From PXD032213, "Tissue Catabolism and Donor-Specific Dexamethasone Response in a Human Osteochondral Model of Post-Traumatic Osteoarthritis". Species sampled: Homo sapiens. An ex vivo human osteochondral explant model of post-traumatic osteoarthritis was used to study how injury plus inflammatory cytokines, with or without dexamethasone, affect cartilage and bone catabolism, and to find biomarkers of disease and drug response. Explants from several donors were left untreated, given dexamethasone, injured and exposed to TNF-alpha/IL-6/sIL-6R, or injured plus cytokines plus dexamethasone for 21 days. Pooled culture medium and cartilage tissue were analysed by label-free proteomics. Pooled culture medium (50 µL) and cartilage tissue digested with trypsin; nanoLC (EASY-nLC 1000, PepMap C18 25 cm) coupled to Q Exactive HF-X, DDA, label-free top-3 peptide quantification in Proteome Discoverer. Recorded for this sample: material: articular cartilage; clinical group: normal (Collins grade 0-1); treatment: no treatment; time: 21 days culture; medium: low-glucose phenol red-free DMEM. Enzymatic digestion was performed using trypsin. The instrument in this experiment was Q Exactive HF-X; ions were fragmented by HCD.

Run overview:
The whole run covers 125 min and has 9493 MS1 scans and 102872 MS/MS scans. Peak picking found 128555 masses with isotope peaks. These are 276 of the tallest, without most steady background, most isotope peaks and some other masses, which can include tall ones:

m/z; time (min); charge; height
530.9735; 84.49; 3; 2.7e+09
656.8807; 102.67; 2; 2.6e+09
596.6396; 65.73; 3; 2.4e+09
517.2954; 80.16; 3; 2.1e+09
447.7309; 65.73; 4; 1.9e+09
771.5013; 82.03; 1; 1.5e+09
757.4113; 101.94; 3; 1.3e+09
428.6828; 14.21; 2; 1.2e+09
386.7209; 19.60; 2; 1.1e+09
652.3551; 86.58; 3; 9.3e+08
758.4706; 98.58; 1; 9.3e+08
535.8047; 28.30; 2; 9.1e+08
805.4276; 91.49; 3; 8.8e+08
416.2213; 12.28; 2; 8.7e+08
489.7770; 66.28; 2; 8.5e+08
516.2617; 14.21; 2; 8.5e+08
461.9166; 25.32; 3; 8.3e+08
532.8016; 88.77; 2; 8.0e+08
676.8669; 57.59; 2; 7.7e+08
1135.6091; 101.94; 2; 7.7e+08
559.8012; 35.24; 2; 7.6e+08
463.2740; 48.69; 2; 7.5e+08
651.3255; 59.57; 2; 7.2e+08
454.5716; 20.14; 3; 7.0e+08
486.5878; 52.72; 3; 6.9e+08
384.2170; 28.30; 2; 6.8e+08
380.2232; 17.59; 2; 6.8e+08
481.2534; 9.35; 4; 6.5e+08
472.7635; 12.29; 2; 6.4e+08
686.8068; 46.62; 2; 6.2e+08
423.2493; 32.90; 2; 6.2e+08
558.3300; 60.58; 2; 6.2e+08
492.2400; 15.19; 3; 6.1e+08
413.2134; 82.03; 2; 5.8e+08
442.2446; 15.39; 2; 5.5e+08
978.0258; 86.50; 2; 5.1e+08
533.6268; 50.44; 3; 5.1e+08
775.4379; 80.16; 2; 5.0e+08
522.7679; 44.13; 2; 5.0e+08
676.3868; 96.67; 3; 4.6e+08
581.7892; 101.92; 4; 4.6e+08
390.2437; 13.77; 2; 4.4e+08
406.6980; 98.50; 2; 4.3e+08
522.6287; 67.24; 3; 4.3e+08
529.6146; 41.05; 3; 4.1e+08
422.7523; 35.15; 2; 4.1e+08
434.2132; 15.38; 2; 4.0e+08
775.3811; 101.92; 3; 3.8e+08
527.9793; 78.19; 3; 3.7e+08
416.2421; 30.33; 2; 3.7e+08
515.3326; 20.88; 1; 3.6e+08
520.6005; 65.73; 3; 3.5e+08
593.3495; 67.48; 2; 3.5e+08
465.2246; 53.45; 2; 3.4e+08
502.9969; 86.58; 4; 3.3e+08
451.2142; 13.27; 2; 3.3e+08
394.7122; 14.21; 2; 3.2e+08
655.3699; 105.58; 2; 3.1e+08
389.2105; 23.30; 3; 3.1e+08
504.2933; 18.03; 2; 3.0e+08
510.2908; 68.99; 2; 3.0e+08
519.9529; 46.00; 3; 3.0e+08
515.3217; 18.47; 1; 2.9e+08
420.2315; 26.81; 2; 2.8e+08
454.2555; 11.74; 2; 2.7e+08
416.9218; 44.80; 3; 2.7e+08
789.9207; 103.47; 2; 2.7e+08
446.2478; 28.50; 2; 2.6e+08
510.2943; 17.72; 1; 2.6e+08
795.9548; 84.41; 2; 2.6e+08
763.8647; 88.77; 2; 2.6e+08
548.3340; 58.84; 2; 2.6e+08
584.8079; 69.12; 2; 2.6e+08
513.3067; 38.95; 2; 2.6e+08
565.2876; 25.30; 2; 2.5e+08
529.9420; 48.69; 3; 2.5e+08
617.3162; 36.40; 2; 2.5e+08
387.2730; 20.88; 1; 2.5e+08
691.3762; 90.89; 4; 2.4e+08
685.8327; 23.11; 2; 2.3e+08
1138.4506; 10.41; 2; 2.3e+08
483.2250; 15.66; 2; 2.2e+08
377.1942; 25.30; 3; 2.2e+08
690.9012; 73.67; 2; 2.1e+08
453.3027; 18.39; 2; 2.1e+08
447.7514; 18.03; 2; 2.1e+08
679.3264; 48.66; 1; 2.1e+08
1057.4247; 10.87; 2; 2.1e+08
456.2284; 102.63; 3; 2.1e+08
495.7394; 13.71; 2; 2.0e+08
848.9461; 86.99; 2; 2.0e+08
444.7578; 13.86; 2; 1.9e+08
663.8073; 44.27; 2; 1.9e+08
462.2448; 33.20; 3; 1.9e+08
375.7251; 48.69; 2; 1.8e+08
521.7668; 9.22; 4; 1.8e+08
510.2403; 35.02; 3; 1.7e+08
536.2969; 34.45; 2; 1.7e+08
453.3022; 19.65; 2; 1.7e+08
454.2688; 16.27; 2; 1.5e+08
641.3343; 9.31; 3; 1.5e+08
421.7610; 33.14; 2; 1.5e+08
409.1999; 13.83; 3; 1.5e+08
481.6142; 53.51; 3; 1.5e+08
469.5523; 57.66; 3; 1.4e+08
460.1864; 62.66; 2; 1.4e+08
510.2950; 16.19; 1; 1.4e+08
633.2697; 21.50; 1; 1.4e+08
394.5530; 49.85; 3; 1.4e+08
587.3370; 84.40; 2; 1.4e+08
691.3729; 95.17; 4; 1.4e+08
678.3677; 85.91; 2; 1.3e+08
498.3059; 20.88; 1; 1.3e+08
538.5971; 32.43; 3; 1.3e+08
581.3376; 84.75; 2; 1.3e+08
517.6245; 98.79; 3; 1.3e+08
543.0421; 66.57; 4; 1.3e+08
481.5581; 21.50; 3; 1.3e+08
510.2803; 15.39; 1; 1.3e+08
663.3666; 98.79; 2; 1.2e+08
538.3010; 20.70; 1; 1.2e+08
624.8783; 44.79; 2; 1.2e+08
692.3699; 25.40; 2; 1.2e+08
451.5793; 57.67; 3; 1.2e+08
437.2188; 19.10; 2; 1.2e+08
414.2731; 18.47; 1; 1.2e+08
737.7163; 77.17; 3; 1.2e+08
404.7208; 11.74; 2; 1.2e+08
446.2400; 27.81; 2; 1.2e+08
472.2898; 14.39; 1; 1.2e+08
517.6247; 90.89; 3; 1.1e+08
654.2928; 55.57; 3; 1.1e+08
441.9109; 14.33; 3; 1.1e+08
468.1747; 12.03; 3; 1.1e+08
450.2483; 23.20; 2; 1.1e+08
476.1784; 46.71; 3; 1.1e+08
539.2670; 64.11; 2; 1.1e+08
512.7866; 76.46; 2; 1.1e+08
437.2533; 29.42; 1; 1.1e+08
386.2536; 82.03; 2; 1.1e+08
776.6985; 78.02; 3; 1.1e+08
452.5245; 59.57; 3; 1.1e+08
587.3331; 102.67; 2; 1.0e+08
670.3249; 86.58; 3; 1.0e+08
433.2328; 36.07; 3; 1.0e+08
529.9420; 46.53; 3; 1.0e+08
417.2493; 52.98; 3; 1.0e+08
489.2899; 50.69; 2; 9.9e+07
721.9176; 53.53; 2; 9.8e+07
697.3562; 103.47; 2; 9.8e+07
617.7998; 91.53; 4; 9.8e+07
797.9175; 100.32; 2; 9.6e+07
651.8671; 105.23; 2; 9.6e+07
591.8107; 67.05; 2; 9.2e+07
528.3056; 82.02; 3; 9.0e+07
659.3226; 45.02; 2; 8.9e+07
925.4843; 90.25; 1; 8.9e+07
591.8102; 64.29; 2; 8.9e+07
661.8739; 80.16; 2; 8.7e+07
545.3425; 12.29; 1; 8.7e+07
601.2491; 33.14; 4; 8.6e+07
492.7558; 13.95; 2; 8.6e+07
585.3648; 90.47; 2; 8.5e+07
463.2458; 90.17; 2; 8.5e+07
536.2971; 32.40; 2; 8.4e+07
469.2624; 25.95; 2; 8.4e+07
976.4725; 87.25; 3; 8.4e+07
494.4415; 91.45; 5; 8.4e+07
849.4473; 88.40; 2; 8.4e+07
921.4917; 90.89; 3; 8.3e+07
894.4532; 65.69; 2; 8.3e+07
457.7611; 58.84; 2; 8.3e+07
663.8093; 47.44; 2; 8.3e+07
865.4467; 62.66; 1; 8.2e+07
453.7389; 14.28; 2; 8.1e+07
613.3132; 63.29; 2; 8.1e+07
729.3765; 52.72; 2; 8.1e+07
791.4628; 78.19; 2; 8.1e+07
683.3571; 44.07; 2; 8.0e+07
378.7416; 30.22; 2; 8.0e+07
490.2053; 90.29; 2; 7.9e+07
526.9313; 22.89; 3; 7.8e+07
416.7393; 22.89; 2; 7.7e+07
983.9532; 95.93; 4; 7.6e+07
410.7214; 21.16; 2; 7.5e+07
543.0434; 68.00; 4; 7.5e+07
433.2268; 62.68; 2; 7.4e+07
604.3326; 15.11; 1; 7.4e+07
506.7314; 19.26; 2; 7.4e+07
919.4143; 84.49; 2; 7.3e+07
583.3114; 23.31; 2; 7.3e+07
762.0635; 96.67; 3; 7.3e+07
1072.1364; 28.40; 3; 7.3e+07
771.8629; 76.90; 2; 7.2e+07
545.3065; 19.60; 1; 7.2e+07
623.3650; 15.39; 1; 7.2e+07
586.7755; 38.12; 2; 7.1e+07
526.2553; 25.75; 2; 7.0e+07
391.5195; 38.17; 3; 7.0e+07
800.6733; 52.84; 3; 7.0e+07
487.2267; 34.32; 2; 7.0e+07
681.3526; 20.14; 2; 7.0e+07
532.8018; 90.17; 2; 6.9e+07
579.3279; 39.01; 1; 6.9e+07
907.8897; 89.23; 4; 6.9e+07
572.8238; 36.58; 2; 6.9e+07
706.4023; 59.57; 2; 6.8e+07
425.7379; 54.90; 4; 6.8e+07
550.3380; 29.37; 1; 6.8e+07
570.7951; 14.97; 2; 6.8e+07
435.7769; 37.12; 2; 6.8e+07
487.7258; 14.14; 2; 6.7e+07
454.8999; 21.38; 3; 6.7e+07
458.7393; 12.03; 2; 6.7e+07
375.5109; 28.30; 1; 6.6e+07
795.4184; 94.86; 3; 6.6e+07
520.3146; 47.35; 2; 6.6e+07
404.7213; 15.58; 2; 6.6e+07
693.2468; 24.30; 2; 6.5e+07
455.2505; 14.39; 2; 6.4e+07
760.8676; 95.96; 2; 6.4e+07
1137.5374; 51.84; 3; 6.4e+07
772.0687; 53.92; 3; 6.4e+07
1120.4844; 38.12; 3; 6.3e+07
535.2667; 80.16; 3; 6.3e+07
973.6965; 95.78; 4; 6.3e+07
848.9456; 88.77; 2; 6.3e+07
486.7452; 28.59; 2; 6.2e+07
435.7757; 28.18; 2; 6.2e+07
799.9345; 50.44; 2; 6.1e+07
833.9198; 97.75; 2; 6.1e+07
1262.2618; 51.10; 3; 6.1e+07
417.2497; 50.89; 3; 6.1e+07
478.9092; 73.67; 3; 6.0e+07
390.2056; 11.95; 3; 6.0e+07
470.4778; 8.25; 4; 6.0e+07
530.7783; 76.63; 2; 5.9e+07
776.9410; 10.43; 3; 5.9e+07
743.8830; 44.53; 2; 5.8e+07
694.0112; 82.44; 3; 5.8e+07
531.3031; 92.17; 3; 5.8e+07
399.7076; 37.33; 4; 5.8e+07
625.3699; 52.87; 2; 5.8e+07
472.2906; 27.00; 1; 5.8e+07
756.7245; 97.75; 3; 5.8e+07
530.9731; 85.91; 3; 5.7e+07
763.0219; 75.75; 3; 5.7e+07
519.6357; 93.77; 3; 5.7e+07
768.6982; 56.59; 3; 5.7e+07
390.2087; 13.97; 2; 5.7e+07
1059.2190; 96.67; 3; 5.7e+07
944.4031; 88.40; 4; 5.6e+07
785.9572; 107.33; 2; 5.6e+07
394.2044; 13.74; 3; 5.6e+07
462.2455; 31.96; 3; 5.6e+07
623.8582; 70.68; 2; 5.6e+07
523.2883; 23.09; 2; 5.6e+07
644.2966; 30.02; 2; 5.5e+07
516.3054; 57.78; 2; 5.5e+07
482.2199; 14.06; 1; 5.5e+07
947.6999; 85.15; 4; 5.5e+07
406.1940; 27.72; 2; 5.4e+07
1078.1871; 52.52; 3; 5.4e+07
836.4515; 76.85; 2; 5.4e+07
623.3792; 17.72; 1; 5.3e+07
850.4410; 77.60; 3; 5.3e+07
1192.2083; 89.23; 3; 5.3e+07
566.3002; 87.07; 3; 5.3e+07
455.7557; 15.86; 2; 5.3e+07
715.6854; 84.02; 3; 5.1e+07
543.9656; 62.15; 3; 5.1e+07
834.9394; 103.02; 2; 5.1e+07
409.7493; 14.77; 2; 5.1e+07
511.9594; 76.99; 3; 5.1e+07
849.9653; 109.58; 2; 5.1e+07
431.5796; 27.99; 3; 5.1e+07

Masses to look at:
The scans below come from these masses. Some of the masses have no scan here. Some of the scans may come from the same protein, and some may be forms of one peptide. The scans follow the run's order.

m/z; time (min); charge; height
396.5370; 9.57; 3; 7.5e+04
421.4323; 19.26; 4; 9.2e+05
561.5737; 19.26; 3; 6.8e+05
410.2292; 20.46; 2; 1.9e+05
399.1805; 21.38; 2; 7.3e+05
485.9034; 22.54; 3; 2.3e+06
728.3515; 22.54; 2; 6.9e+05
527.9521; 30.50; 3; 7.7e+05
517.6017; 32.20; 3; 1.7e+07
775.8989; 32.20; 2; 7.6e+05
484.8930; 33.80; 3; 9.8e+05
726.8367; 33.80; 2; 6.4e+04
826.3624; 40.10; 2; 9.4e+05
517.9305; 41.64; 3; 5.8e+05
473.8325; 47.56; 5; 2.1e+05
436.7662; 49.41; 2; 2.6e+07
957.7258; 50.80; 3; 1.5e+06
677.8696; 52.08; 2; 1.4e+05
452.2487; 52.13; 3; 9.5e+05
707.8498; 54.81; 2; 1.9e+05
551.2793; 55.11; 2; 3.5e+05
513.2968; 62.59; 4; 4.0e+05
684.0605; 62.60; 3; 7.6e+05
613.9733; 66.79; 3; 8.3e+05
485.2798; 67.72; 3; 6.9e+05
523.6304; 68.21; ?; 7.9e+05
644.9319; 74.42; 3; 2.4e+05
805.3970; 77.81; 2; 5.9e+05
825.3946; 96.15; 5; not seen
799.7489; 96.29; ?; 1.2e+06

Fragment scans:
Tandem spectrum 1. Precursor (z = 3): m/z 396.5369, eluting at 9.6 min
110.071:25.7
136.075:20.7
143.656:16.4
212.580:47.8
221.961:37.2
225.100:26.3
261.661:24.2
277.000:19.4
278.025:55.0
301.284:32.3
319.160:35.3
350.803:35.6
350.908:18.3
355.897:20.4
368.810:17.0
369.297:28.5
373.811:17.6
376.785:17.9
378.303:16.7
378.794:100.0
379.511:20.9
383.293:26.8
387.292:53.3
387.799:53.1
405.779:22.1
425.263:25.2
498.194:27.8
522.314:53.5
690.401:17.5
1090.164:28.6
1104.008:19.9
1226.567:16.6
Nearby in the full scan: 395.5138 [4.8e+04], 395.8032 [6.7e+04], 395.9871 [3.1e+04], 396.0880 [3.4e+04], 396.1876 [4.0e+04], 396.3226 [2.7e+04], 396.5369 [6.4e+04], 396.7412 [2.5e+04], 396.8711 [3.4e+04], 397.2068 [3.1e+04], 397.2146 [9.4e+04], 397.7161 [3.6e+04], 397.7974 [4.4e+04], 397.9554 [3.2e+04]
Labelled peaks: y3 +HIR at 425.263 | y4 +P at 522.314 | y4^2 at 261.661 | y6 +PA at 690.401 | b2 +SH at 225.100 | b5 +SGE at 498.194 | imm. H at 110.071
Rank 1: SHSGEPAPHIR
ID confidence: highly likely

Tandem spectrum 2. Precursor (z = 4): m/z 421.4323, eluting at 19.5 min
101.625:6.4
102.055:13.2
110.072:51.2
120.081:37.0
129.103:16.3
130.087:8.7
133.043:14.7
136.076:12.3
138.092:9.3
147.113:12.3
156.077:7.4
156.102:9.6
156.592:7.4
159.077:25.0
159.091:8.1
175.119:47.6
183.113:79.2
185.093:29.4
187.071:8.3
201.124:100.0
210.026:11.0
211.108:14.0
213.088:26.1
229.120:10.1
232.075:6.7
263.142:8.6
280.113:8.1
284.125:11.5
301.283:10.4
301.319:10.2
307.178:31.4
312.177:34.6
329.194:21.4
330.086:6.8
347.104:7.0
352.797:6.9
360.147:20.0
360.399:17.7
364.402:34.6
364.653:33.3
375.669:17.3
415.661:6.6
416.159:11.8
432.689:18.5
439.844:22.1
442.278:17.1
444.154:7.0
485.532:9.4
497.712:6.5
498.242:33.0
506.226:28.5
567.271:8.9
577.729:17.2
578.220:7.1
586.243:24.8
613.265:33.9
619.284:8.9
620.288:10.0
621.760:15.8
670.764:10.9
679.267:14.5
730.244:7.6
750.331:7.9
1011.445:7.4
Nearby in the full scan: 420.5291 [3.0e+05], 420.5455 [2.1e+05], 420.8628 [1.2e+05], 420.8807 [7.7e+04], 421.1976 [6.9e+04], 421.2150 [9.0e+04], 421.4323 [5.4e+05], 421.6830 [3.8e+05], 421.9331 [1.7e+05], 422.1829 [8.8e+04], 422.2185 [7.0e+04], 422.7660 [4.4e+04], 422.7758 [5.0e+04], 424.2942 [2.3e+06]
Labelled peaks: y1 +R at 175.119 | y2 +H at 312.177 | y2^2 at 156.592 | y4 +GE at 498.242 | y5 +N(deam) at 613.265 | y6 +H at 750.331 | y6^2 at 375.669 | y7^2 +N at 432.689 | y8 +F at 1011.445 | y8^2 at 506.226 | y9^2 +C(cam) at 586.243 | y10^2 +A at 621.760 | y11^2 +D at 679.267 | y12^3 +P at 485.532 | y12^4 at 364.402 | b2 +EV at 229.120 | y8-NH3^2 at 497.712 | y9-NH3^2 at 577.729 | y11-NH3^2 at 670.764 | b2-H2O at 211.108 | a1 at 102.055 | a2 at 201.124 | int DA-CO at 159.077 | int PD-CO at 185.093 | int DA at 187.071 | int PD at 213.088 | int AC(cam) at 232.075 | int PDA at 284.125 | int DAC(cam) at 347.104 | int PDAC(cam) at 444.154 | imm. H at 110.072 | imm. F at 120.081 | imm. C(cam) at 133.043 | y12^4 M+1 at 364.653
Rank 1: EVPDAC(cam)FNHN(deam)GEHR
ID confidence: almost certain

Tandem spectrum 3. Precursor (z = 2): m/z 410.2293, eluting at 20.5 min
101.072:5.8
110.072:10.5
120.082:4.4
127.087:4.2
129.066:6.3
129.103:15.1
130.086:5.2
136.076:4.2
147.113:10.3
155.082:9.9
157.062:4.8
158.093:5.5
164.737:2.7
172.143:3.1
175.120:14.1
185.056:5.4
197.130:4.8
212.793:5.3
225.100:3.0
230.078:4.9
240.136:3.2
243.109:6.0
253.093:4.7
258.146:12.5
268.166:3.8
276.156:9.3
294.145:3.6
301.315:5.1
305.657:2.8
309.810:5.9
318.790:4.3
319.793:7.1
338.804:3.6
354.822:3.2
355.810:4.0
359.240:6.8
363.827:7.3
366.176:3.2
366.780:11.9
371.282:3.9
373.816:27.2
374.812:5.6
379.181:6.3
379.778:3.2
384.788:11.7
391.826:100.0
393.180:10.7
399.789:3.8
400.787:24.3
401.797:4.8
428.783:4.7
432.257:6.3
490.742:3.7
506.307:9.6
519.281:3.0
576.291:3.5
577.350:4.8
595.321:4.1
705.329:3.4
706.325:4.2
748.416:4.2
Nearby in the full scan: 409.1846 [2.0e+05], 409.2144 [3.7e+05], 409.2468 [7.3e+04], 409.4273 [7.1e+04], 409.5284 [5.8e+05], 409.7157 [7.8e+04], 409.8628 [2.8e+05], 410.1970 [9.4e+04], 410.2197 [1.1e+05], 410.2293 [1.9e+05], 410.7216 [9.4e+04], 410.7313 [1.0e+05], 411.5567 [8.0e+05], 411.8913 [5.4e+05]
Labelled peaks: y1 +R at 175.120 | y3 +IA at 359.240 | y4 +F at 506.307 | y5 +A at 577.350 | y7 +GN at 748.416 | b2 +AG at 129.066 | b3 +N at 243.109 | y1-NH3 at 158.093 | b3-H2O at 225.100 | a2 at 101.072 | imm. F at 120.082
Rank 1: AGNAFIAR
ID confidence: highly likely

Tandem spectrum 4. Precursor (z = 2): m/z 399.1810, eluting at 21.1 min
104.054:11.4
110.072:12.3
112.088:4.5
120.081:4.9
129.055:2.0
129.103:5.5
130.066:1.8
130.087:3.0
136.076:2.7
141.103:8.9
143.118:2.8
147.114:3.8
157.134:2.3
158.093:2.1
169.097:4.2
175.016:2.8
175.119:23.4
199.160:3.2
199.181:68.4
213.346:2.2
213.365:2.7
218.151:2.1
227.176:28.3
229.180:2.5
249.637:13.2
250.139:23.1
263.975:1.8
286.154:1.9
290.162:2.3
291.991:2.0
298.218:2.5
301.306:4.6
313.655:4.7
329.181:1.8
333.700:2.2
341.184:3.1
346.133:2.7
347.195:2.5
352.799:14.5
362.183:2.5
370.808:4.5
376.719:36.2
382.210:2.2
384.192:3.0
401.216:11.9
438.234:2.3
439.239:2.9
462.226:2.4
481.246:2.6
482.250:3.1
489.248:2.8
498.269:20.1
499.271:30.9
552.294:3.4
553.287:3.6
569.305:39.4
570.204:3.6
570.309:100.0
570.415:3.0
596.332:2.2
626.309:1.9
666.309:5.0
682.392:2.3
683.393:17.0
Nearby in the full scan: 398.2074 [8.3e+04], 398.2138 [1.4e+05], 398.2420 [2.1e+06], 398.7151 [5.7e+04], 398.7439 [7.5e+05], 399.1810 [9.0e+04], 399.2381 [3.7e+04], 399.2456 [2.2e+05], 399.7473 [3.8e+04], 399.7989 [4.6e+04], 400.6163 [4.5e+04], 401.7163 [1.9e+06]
Labelled peaks: y1 +K at 147.114 | y2 +A at 218.151 | y3 +E at 347.195 | y4 +D at 462.226 | y6 +GF at 666.309 | y1-H2O at 129.103 | y1-NH3 at 130.087 | y3-H2O at 329.181 | imm. M at 104.054 | imm. F at 120.081
Rank 1: MGFDEAK
ID confidence: more likely than not

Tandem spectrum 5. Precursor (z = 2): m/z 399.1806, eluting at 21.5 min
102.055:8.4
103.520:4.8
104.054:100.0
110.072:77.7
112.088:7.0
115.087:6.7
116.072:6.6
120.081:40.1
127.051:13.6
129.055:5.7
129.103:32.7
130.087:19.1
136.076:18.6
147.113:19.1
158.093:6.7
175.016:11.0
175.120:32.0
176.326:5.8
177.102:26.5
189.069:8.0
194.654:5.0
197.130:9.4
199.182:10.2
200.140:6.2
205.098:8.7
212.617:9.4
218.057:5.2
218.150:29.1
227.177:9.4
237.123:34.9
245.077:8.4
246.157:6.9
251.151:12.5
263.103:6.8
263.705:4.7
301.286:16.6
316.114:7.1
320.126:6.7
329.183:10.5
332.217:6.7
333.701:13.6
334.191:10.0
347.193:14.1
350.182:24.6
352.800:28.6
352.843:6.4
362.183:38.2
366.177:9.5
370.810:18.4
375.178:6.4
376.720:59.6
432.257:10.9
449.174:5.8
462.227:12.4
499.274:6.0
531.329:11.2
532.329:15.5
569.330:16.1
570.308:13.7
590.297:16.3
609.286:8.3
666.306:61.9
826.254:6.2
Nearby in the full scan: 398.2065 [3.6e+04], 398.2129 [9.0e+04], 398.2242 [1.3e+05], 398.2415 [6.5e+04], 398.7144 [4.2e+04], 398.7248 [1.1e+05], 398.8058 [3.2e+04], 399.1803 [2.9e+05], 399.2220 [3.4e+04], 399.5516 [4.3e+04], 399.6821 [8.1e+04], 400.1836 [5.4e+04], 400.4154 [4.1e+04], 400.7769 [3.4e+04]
Labelled peaks: y1 +K at 147.113 | y2 +A at 218.150 | y3 +E at 347.193 | y4 +D at 462.227 | y5 +F at 609.286 | y6 +G at 666.306 | b2 +MG at 189.069 | y1-H2O at 129.103 | y1-NH3 at 130.087 | y2-H2O at 200.140 | y3-H2O at 329.183 | int DEA at 316.114 | int GFD at 320.126 | imm. E at 102.055 | imm. M at 104.054 | imm. F at 120.081
Rank 1: MGFDEAK
ID confidence: almost certain

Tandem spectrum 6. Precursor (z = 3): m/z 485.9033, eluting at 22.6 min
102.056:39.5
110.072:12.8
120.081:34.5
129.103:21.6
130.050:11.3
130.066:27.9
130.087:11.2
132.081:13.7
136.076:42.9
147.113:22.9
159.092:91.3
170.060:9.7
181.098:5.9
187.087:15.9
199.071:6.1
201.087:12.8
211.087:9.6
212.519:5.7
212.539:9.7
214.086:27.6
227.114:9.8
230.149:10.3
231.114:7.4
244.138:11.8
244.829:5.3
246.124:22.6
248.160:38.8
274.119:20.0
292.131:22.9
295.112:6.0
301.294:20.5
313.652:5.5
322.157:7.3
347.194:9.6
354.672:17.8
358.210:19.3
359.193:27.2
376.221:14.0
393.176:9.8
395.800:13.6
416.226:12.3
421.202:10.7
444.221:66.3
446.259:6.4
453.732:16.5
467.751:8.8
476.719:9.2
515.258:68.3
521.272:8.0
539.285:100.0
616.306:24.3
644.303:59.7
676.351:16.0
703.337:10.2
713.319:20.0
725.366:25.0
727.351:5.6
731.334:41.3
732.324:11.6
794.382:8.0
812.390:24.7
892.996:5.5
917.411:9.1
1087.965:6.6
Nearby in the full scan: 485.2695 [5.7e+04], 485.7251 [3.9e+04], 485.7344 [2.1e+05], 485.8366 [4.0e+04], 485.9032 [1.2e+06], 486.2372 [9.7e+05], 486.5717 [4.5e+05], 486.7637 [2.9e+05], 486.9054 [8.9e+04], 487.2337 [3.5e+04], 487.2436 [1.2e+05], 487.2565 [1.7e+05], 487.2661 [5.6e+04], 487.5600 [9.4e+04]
Labelled peaks: y1 +K at 147.113 | y2 +T at 248.160 | y3 +Q at 376.221 | y4 +Y at 539.285 | y5 +W at 725.366 | y6 +S at 812.390 | b2 +SR at 244.138 | b4 +AE at 444.221 | b5 +A at 515.258 | b6 +E at 644.303 | b7 +S at 731.334 | b8 +W at 917.411 | y1-H2O at 129.103 | y1-NH3 at 130.087 | y2-H2O at 230.149 | y3-H2O at 358.210 | y3-NH3 at 359.193 | y4-H2O at 521.272 | y5-NH3^2 at 354.672 | y6-H2O at 794.382 | b2-NH3 at 227.114 | b6-H2O^2 at 313.652 | b7-H2O at 713.319 | a4 at 416.226 | a6 at 616.306 | a7 at 703.337 | int AE at 201.087 | int SW-CO at 246.124 | int SW at 274.119 | int YQ at 292.131 | int YQT at 393.176 | imm. E at 102.056 | imm. Y at 136.076 | imm. W at 159.092
Rank 1: SRAEAESWYQTK
ID confidence: almost certain

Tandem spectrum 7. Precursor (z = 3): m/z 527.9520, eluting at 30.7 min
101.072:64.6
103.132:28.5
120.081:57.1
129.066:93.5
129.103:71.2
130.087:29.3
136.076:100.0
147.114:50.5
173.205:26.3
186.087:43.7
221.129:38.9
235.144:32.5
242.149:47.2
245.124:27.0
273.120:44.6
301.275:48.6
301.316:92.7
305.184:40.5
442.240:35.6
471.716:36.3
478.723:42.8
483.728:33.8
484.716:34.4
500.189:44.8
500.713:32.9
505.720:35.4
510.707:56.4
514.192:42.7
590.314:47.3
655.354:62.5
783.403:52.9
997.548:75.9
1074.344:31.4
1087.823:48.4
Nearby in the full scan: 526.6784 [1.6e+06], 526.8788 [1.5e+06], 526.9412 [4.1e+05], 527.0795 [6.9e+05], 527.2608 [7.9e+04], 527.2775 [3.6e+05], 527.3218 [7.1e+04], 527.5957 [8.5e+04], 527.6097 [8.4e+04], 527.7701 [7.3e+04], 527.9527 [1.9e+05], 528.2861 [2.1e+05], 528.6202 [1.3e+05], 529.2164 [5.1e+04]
Labelled peaks: y1 +K at 147.114 | y3 +SA at 305.184 | y4 +H at 442.240 | y6 +NV at 655.354 | y7 +Q at 783.403 | y9 +TI at 997.548 | b2 +AG at 129.066 | b3 +G at 186.087 | b4 +S at 273.120 | y1-H2O at 129.103 | y1-NH3 at 130.087 | y11-NH3^2 at 590.314 | a2 at 101.072 | a4 at 245.124
Rank 1: AGGSIQATIQNVHSAK
ID confidence: almost certain

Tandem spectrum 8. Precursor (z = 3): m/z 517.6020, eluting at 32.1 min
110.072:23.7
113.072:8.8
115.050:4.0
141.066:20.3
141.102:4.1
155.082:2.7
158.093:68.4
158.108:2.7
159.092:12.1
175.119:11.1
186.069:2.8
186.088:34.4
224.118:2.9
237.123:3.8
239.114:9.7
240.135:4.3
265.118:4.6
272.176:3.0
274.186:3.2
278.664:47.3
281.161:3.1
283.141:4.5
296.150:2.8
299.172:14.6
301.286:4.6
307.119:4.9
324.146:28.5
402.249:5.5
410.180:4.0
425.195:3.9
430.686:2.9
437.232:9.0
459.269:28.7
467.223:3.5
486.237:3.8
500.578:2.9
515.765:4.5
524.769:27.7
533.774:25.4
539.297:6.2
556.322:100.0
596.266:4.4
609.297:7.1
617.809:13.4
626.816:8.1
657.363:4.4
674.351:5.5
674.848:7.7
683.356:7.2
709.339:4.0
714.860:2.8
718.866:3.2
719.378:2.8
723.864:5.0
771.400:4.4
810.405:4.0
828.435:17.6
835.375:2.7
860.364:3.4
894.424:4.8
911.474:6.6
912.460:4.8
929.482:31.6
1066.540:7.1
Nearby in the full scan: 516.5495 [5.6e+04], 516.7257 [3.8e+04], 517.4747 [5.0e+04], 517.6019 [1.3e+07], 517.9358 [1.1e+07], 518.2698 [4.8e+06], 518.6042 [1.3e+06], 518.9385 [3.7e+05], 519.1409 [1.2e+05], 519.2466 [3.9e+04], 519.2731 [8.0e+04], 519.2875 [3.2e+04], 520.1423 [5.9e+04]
Labelled peaks: y1 +R at 175.119 | y2 +V at 274.186 | y3 +Q at 402.249 | y4 +G at 459.269 | y5 +P at 556.322 | y5^2 at 278.664 | y6 +T at 657.363 | y8 +GN at 828.435 | y9 +T at 929.482 | y10 +H at 1066.540 | y10^2 at 533.774 | y11^2 +W at 626.816 | y12^2 +L at 683.356 | b2 +NA at 186.088 | b3 +L at 299.172 | b8 at 894.424 | y5-NH3 at 539.297 | y9-H2O at 911.474 | y9-NH3 at 912.460 | y10-H2O^2 at 524.769 | y11-H2O^2 at 617.809 | y12-H2O^2 at 674.351 | y12-NH3^2 at 674.848 | b3-H2O at 281.161 | a2 at 158.093 | int PG at 155.082 | int HT at 239.114 | int PGQ at 283.141 | int WH-CO at 296.150 | int WH at 324.146 | int HTGN at 410.180 | int WHT at 425.195 | int LWH at 437.232 | imm. H at 110.072 | imm. W at 159.092
Rank 1: NALWHTGNTPGQVR
ID confidence: almost certain

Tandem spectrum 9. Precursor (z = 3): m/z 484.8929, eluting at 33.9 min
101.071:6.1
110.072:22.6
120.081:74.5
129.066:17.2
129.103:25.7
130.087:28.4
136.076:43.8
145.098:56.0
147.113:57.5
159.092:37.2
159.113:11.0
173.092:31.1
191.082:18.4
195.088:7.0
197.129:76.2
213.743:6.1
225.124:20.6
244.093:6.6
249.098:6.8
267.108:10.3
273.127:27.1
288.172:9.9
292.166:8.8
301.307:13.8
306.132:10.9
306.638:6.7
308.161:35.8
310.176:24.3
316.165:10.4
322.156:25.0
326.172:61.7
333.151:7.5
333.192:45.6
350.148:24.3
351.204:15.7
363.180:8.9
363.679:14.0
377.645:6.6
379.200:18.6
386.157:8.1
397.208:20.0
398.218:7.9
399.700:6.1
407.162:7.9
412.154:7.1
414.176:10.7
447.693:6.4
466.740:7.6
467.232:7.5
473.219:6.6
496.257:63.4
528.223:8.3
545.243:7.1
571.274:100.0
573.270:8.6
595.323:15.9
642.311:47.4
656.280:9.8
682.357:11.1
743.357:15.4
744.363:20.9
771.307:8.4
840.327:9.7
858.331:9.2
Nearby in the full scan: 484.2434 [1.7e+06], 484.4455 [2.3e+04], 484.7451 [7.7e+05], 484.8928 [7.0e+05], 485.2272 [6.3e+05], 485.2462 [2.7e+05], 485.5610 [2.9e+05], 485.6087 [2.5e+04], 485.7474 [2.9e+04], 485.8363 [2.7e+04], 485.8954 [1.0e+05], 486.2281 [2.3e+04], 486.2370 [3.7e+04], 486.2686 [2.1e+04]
Labelled peaks: y1 +K at 147.113 | y2 +W at 333.192 | y3 +Y at 496.257 | y4 +V at 595.323 | y5 +S at 682.357 | b3 +FEH at 414.176 | b5 +GG at 528.223 | b6 +Q at 656.280 | b7 +D at 771.307 | b7^2 at 386.157 | b8 +S at 858.331 | y1-H2O at 129.103 | y1-NH3 at 130.087 | y2-NH3 at 316.165 | b7-NH3^2 at 377.645 | b8-H2O at 840.327 | imm. Q at 101.071 | imm. H at 110.072 | imm. F at 120.081 | imm. Y at 136.076 | imm. W at 159.092
Rank 1: FEHGGQDSVYWK
ID confidence: almost certain

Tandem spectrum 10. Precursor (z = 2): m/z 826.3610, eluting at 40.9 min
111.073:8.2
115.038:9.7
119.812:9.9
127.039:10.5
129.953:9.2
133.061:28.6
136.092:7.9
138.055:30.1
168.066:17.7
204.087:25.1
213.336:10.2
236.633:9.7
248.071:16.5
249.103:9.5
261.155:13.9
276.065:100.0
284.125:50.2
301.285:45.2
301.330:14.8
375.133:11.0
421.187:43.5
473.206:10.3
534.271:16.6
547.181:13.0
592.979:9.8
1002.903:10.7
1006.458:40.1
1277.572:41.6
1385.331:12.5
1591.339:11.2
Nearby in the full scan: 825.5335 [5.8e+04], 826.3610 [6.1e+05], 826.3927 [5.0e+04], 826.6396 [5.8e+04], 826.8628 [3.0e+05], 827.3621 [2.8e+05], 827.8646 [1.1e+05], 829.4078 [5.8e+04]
Labelled peaks: y2 +NK at 261.155 | y3 +C(cam) at 421.187 | y4 +I at 534.271 | y8 at 1006.458 | y11 +GDV at 1277.572 | b2 +DC(cam) at 276.065 | b3 +V at 375.133 | b5 +GD at 547.181 | a2 at 248.071
Rank 1: DC(cam)VGDVTENQIC(cam)NK
ID confidence: almost certain

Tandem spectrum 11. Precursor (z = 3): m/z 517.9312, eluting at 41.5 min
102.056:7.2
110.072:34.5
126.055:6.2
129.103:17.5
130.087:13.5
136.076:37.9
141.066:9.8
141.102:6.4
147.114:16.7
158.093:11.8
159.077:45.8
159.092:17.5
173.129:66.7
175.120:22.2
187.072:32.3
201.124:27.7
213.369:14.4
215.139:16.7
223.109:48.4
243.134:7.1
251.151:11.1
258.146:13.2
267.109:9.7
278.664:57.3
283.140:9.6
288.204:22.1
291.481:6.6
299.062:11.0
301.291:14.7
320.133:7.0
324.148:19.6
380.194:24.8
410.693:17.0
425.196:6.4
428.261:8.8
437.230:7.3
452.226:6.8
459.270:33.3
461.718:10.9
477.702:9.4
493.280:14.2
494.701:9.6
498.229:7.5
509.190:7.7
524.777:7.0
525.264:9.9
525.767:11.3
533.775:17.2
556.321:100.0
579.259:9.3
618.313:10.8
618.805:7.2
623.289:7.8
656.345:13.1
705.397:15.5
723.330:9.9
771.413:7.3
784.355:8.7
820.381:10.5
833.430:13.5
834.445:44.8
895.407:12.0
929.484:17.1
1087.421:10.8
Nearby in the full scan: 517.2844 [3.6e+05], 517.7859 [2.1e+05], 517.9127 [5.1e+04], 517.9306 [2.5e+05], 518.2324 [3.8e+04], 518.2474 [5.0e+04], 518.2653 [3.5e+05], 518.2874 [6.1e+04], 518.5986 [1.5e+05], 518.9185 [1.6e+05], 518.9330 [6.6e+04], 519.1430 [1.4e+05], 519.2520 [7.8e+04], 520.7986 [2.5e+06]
Compared with scan 8, this peptide measures about 0.99 Da heavier. Shared peaks include scan 8's y1, y4, y5, y5^2, y9 and y10^2. Moved by the same mass: that scan's b2 to 187.072, b8 to 895.407.
Labelled peaks: y1 +R at 175.120 | y4 +GQV at 459.270 | y5 +P at 556.321 | y5^2 at 278.664 | y7 +NT at 771.413 | y9 +TG at 929.484 | y10^2 +H at 533.775 | b2 +N(deam)A at 187.072 | b5 +LWH at 623.289 | b8 +TGN at 895.407 | y1-NH3 at 158.093 | y10-NH3^2 at 525.264 | a2 at 159.077 | int PGQ at 283.140 | int WHT at 425.196 | int LWH at 437.230 | imm. H at 110.072 | imm. W at 159.092 | y10-NH3^2 M+1 at 525.767
Rank 1: N(deam)ALWHTGNTPGQVR
ID confidence: almost certain

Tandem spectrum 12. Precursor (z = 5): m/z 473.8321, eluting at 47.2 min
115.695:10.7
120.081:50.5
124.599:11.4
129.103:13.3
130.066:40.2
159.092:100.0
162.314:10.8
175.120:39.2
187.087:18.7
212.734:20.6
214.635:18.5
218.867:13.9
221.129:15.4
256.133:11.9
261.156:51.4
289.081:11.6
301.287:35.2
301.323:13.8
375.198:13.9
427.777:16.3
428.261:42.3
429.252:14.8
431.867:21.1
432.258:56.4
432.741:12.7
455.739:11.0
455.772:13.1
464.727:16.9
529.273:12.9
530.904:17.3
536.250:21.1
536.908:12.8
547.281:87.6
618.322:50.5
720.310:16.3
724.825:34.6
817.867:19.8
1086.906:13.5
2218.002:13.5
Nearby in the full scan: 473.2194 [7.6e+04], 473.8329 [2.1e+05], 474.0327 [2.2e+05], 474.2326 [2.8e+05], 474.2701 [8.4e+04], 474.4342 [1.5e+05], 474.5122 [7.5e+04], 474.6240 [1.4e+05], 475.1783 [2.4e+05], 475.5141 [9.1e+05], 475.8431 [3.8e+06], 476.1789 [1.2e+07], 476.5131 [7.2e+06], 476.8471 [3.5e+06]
Labelled peaks: -
Rank 1: unidentified

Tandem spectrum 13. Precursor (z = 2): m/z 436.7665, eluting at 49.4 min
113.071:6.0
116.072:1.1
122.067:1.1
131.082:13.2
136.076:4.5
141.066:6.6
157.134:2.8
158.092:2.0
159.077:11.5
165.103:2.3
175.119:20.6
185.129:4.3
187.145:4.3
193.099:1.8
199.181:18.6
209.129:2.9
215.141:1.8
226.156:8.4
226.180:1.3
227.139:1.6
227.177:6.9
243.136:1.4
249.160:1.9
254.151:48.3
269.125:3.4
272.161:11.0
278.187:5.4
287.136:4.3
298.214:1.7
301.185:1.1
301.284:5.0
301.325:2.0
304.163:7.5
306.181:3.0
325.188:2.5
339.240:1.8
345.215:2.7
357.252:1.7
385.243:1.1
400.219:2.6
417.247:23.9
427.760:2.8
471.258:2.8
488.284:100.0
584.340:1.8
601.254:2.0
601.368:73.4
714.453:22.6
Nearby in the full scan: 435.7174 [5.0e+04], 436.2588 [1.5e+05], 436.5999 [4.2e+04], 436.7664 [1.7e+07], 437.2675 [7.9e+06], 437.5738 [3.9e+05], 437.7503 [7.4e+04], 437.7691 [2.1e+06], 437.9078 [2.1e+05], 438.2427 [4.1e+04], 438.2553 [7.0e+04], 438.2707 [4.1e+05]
Labelled peaks: y1 +R at 175.119 | y2 +E at 304.163 | y3 +L at 417.247 | y4 +A at 488.284 | y5 +L at 601.368 | y5^2 at 301.185 | y6 +L at 714.453 | b2 +GT at 159.077 | b3 +L at 272.161 | b4 +L at 385.243 | y1-NH3 at 158.092 | y2-NH3 at 287.136 | y3-NH3 at 400.219 | y4-NH3 at 471.258 | y5-NH3 at 584.340 | b2-H2O at 141.066 | b3-H2O at 254.151 | a2 at 131.082 | a4 at 357.252 | prec-H2O^2 at 427.760 | int LA-CO at 157.134 | int LA at 185.129 | int TL-CO at 187.145 | int LL-CO at 199.181 | int TL at 215.141 | int LL at 227.177 | int LE at 243.136 | int LLA at 298.214
Rank 1: GTLLALER
ID confidence: almost certain

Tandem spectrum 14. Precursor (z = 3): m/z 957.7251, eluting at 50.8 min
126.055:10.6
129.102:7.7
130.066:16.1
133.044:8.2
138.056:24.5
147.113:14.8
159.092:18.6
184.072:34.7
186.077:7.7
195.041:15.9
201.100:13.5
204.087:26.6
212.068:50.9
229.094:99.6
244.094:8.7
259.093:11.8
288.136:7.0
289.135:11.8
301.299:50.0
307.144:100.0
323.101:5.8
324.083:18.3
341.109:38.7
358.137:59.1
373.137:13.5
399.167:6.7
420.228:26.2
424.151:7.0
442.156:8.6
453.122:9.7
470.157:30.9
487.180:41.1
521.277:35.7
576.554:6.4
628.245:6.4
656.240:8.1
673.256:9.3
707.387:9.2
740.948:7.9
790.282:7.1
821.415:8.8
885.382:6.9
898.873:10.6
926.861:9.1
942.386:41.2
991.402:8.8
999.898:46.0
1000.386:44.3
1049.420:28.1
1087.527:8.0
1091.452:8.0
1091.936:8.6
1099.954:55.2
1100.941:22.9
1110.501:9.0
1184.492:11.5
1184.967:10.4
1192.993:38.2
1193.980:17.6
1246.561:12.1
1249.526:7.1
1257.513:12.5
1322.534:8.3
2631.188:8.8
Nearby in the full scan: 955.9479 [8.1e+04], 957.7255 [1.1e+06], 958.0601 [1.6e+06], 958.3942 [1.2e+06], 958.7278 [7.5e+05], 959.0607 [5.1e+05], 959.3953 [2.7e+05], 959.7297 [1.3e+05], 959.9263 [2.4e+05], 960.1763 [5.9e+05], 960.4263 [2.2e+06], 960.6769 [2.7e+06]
Labelled peaks: y1 +K at 147.113 | y2 +C(cam) at 307.144 | y3 +I at 420.228 | y4 +T at 521.277 | y6 +SV at 707.387 | y7 +N at 821.415 | y10 +HC(cam)Q at 1246.561 | y14^2 at 898.873 | y15^2 +S at 942.386 | y16^2 +D at 999.898 | y17^2 +V at 1049.420 | y18^2 +T at 1099.954 | y19^2 +W at 1192.993 | y20^2 +E at 1257.513 | b2 +NN at 229.094 | b3 +E at 358.137 | b4 +E at 487.180 | b5 +W at 673.256 | y1-H2O at 129.102 | y2-H2O at 289.135 | y18-NH3^2 at 1091.452 | y19-NH3^2 at 1184.492 | b2-NH3 at 212.068 | b3-NH3 at 341.109 | b4-NH3 at 470.157 | b5-NH3 at 656.240 | a2 at 201.100 | int NE at 244.094 | int EE at 259.093 | int WT at 288.136 | int NEE at 373.137 | imm. C(cam) at 133.044 | imm. W at 159.092
Rank 1: NNEEWTVDSC(cam)TEC(cam)HC(cam)QNSVTIC(cam)K
ID confidence: almost certain

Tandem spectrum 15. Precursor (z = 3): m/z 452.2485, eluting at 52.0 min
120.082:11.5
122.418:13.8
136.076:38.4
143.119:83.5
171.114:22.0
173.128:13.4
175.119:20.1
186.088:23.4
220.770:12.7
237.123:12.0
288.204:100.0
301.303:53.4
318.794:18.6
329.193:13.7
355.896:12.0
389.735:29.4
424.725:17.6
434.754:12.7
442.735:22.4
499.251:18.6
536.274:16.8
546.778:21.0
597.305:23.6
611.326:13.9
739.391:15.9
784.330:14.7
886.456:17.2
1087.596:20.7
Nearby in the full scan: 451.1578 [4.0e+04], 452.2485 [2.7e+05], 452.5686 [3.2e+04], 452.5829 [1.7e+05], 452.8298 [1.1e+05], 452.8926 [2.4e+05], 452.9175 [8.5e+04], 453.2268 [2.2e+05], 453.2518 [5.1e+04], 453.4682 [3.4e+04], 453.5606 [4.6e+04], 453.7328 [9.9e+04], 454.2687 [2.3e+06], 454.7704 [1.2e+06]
Labelled peaks: y1 +R at 175.119 | y2 +I at 288.204 | y5 +HAD at 611.326 | y6 +Q at 739.391 | y7 +F at 886.456 | y9^2 +GQ at 536.274 | b2 +GL at 171.114 | y8-NH3^2 at 499.251 | a2 at 143.119 | int GQ at 186.088 | imm. F at 120.082
Rank 1: GLIGQFQHADIR
ID confidence: almost certain

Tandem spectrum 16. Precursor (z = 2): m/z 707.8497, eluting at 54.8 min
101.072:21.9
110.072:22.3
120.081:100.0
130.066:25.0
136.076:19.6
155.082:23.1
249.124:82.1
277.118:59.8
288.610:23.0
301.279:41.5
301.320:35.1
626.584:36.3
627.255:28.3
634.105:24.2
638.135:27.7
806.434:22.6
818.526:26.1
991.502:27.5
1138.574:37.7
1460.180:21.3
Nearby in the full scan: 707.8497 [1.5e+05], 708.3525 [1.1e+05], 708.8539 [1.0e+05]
Labelled peaks: y7 at 806.434 | y9 +GQ at 991.502 | y10 +F at 1138.574 | b2 +FE at 277.118 | a2 at 249.124 | imm. Q at 101.072 | imm. F at 120.081
Rank 1: FEFGQETSQTLK
ID confidence: highly likely

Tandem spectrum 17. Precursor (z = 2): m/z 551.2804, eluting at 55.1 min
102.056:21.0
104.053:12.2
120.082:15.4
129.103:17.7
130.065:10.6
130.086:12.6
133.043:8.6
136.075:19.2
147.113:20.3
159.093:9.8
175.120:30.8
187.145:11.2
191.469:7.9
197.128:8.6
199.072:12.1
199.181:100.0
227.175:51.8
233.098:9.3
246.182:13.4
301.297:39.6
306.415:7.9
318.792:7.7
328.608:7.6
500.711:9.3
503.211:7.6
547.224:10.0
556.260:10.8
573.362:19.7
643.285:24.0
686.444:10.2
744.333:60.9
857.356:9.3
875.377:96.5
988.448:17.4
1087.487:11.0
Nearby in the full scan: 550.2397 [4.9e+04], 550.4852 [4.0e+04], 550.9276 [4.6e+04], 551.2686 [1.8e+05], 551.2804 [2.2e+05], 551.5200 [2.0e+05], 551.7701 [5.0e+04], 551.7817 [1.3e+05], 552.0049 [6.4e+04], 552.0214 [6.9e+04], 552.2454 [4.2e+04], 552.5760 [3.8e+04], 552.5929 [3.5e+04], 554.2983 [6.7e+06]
Labelled peaks: y1 +R at 175.120 | y4 +YSM at 556.260 | y5 +S at 643.285 | y6 +T at 744.333 | y7 +M at 875.377 | y8 +L at 988.448 | b2 +LL at 227.175 | y7-H2O at 857.356 | a2 at 199.181 | imm. M at 104.053 | imm. Y at 136.075
Rank 1: LLMTSYSMR
ID confidence: almost certain

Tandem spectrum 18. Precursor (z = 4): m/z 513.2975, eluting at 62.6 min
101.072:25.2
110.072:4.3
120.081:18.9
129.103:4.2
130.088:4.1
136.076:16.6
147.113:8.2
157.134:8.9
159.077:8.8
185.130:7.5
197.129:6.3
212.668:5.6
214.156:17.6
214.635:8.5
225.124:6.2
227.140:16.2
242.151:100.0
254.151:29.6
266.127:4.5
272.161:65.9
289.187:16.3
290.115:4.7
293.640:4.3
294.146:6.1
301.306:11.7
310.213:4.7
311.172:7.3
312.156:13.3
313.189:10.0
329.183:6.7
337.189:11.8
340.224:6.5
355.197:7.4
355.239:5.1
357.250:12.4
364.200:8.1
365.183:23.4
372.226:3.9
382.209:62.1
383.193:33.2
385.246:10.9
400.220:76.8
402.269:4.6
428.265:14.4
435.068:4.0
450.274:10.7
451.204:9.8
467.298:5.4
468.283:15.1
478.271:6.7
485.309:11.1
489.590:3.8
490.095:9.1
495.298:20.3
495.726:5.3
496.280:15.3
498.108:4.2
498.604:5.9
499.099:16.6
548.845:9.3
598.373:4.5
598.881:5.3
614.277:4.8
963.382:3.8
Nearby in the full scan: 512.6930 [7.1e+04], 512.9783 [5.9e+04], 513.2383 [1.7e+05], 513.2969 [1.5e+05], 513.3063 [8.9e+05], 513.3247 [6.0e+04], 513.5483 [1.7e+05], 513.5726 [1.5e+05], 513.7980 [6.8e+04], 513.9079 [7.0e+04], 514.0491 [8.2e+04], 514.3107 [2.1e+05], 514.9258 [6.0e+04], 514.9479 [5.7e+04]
Labelled peaks: y1 +K at 147.113 | y10^2 at 548.845 | y11^2 +V at 598.373 | b2 +HQ at 266.127 | b4 +GQ at 451.204 | b5 +Y at 614.277 | y1-H2O at 129.103 | y1-NH3 at 130.088 | imm. Q at 101.072 | imm. H at 110.072 | imm. Y at 136.076
Rank 1: HQGQYQLVVSLRPGQLVK
ID confidence: highly likely

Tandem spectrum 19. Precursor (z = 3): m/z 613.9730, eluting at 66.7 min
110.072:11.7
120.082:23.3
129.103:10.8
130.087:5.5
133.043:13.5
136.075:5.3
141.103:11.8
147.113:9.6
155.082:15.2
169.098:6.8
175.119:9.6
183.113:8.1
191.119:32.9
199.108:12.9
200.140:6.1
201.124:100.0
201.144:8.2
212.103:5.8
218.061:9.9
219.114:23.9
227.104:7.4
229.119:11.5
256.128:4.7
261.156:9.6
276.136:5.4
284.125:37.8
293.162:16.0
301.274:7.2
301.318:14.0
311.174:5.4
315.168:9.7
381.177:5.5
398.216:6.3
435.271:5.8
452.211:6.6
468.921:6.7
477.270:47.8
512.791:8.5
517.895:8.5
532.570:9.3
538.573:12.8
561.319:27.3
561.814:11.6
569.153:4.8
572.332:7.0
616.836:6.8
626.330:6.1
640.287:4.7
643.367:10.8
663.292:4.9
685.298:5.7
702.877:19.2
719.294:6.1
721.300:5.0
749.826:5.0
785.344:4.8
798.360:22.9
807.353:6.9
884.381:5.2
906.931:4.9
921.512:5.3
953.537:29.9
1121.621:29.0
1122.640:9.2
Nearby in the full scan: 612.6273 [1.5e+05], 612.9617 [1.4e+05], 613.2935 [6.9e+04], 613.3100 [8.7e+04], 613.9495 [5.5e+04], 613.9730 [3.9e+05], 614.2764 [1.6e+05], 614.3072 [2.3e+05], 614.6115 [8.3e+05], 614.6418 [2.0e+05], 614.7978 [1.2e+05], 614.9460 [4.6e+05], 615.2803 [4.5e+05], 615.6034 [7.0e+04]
Labelled peaks: y1 +R at 175.119 | y3 +FI at 435.271 | y4 +H at 572.332 | y5 +A at 643.367 | y8 +PNV at 953.537 | y8^2 at 477.270 | y9^2 +A at 512.791 | y10 +P at 1121.621 | y10^2 at 561.319 | y13^2 +PGE at 702.877 | b2 +AF at 219.114 | b3 +G at 276.136 | b7 at 719.294 | y11-H2O^2 at 616.836 | a2 at 191.119 | int PGE at 284.125 | int PNV at 311.174 | int PGEP at 381.177 | imm. H at 110.072 | imm. F at 120.082 | imm. C(cam) at 133.043
Rank 1: AFGC(cam)PGEPAPNVAHFIR
ID confidence: almost certain

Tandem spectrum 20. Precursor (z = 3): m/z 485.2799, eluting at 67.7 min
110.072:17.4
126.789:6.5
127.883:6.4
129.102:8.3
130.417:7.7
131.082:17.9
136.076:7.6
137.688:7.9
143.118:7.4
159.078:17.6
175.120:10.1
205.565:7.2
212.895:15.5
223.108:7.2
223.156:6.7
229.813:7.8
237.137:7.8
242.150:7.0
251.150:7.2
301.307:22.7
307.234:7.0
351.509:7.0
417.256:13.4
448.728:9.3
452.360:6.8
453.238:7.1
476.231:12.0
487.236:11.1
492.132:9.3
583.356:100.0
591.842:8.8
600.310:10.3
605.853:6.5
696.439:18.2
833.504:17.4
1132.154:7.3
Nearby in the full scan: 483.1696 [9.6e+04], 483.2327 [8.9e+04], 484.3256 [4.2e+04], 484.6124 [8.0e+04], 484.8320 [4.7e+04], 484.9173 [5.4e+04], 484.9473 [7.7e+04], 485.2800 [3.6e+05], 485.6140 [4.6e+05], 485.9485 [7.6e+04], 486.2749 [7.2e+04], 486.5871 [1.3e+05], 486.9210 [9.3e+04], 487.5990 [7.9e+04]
Labelled peaks: y5 at 583.356 | y6 +I at 696.439 | y7 +H at 833.504 | y7^2 at 417.256 | y10^2 +SYV at 591.842 | b2 +TG at 159.078 | a2 at 131.082 | int HI-CO at 223.156 | int VH at 237.137 | int HI at 251.150 | int SYVH at 487.236 | imm. H at 110.072 | imm. Y at 136.076
Rank 1: TGISYVHIPPLRT
ID confidence: highly likely

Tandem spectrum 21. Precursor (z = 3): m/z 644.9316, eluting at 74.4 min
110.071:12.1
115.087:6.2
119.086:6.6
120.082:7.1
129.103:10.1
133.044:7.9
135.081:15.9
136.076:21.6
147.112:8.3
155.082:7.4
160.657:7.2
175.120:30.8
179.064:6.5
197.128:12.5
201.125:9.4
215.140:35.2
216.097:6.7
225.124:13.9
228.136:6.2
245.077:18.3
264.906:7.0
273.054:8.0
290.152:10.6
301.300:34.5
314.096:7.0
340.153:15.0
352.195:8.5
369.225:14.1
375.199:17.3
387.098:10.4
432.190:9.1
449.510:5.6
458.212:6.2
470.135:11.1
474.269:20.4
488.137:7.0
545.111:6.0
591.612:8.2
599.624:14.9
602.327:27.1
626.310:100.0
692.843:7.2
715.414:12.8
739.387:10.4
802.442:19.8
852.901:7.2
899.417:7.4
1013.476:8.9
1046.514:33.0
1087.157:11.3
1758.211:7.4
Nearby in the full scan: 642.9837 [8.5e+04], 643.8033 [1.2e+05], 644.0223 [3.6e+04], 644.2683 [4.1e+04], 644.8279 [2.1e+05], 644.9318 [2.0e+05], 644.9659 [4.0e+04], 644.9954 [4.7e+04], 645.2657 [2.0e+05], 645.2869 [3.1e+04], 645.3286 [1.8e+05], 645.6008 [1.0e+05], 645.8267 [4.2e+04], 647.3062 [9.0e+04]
Labelled peaks: y1 +R at 175.120 | y3 +PP at 369.225 | y5 +PC(cam) at 626.310 | y6 +L at 739.387 | y7 +C(cam) at 899.417 | y8 +N at 1013.476 | b2 +C(pyrocam)E at 273.054 | b3 +N at 387.098 | y3-NH3 at 352.195 | b4-H2O at 470.135 | int PGYN at 432.190 | imm. C(cam) at 133.044 | imm. Y at 136.076
Rank 1: C(pyrocam)ENTDPGYNC(cam)LPC(cam)PPR
ID confidence: more likely than not

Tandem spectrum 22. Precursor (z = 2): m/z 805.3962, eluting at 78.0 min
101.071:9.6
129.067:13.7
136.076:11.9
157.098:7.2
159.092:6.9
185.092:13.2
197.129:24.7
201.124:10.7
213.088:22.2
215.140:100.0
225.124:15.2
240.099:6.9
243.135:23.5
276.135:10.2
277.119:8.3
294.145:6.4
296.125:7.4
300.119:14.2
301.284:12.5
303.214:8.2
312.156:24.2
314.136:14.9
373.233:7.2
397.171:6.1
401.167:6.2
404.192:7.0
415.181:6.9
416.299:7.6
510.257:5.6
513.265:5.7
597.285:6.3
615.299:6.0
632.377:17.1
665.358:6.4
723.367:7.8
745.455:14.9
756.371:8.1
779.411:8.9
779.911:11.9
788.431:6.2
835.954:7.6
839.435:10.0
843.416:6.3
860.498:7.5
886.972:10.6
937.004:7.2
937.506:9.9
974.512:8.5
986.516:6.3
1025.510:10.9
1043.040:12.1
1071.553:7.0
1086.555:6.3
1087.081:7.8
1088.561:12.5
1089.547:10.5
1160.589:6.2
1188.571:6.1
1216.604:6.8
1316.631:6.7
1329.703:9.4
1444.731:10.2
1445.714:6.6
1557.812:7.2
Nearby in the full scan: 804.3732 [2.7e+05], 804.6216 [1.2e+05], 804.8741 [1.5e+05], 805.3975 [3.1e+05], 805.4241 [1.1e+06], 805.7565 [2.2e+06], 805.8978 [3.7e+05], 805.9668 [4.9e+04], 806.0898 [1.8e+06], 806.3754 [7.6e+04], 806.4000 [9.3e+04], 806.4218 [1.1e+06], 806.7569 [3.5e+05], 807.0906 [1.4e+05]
Labelled peaks: y2 +QF at 294.145 | b7 at 839.435 | b8 +W at 1025.510 | b8^2 at 513.265 | b9 +Y at 1188.571 | b10 +Q at 1316.631 | y2-H2O at 276.135 | y2-NH3 at 277.119 | y3-H2O at 404.192 | imm. Q at 101.071 | imm. Y at 136.076 | imm. W at 159.092
Rank 1: TRPEVQQWYQQF
ID confidence: more likely than not

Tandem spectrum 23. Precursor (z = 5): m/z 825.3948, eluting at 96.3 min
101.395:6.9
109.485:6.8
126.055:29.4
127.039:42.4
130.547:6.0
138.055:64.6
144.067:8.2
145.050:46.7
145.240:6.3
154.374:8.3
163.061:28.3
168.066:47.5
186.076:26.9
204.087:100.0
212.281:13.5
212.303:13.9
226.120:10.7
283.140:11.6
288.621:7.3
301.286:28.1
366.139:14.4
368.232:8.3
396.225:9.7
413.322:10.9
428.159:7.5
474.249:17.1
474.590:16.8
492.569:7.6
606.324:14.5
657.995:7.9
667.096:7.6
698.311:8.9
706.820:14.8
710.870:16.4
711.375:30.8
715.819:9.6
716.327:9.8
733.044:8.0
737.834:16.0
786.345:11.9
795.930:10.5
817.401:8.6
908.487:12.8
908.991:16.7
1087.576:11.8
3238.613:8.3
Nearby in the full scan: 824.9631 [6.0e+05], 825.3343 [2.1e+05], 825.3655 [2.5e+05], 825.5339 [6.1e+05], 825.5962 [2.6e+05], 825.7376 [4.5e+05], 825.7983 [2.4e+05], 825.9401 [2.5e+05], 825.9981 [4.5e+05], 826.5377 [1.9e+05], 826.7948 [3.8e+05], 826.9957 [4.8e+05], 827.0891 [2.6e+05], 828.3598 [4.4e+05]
Labelled peaks: y13^3 at 492.569 | y15^2 +AS at 817.401 | b3 +GPQ at 283.140 | b4 +L at 396.225 | b13^2 at 716.327 | a4 at 368.232
Rank 1: GPQLFHM(ox)DPSGTFVQC(cam)DARAIGSASEGAQSSLQEVYHK isolated at M+1
ID confidence: about even
Lower-ranked matches: GPQLFHMDP(ox)SGTFVQC(cam)DARAIGSASEGAQSSLQEVYHK isolated at M+1 (less likely)

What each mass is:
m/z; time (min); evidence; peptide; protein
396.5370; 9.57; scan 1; SHSGEPAPHIR; GLDN
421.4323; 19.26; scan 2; EVPDAC(cam)FNHN(deam)GEHR; THBS1
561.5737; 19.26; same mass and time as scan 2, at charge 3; EVPDAC(cam)FNHN(deam)GEHR; THBS1
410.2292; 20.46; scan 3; AGNAFIAR; GLDN
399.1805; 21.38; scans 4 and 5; MGFDEAK; ECRG4
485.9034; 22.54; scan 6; SRAEAESWYQTK; KRT6A (or a close relative), a contaminant
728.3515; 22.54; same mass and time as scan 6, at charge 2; SRAEAESWYQTK; KRT6A (or a close relative), a contaminant
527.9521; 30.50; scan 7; AGGSIQATIQNVHSAK; ITIH6
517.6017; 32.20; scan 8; NALWHTGNTPGQVR; THBS1 (or a close relative)
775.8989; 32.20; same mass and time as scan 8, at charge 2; NALWHTGNTPGQVR; THBS1 (or a close relative)
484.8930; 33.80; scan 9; FEHGGQDSVYWK; FBXO2
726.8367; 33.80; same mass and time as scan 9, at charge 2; FEHGGQDSVYWK; FBXO2
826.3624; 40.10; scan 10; DC(cam)VGDVTENQIC(cam)NK; THBS1
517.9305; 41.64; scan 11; N(deam)ALWHTGNTPGQVR; THBS1 (or a close relative)
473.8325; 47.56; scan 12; unknown; -
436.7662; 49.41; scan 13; GTLLALER; THBS1
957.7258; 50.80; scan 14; NNEEWTVDSC(cam)TEC(cam)HC(cam)QNSVTIC(cam)K; THBS1
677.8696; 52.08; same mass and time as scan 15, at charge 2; GLIGQFQHADIR; ITIH6
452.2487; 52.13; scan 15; GLIGQFQHADIR; ITIH6
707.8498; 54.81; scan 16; FEFGQETSQTLK; GLDN
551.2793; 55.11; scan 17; LLMTSYSMR; ITIH6
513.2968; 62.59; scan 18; HQGQYQLVVSLRPGQLVK; ITIH6
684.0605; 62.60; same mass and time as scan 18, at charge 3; HQGQYQLVVSLRPGQLVK; ITIH6
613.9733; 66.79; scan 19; AFGC(cam)PGEPAPNVAHFIR; ITIH6
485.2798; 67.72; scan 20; TGISYVHIPPLRT; ITIH6
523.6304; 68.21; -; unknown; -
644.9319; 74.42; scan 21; C(pyrocam)ENTDPGYNC(cam)LPC(cam)PPR (uncertain); THBS1, if the peptide is right
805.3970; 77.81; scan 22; TRPEVQQWYQQF (uncertain); ECRG4, if the peptide is right
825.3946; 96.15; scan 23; GPQLFHM(ox)DPSGTFVQC(cam)DARAIGSASEGAQSSLQEVYHK isolated at M+1 (only a guess); PSMA5, if the peptide is right
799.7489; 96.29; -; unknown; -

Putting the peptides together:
- Scans 1, 3 and 16: 3 peptides of Gliomedin (GLDN, Q6ZMI3). These scans cover residues 95-105, 394-405 and 472-479 of its 551 residues.
- Scans 2, 8, 10, 11, 13 and 14: 5 peptides of Thrombospondin-1 (THBS1, P07996). These scans cover residues 102-109, 327-349, 530-543, 594-607 and 1078-1091 of its 1170 residues. 1 of the peptides could also come from a close relative. Scan 21 may belong here too.
- Scans 7, 15, 17, 18, 19 and 20: 6 peptides of Inter-alpha-trypsin inhibitor heavy chain H6 (ITIH6, Q6UXX5). These scans cover residues 35-43, 155-172, 184-196, 333-348, 545-561 and 1241-1252 of its 1313 residues.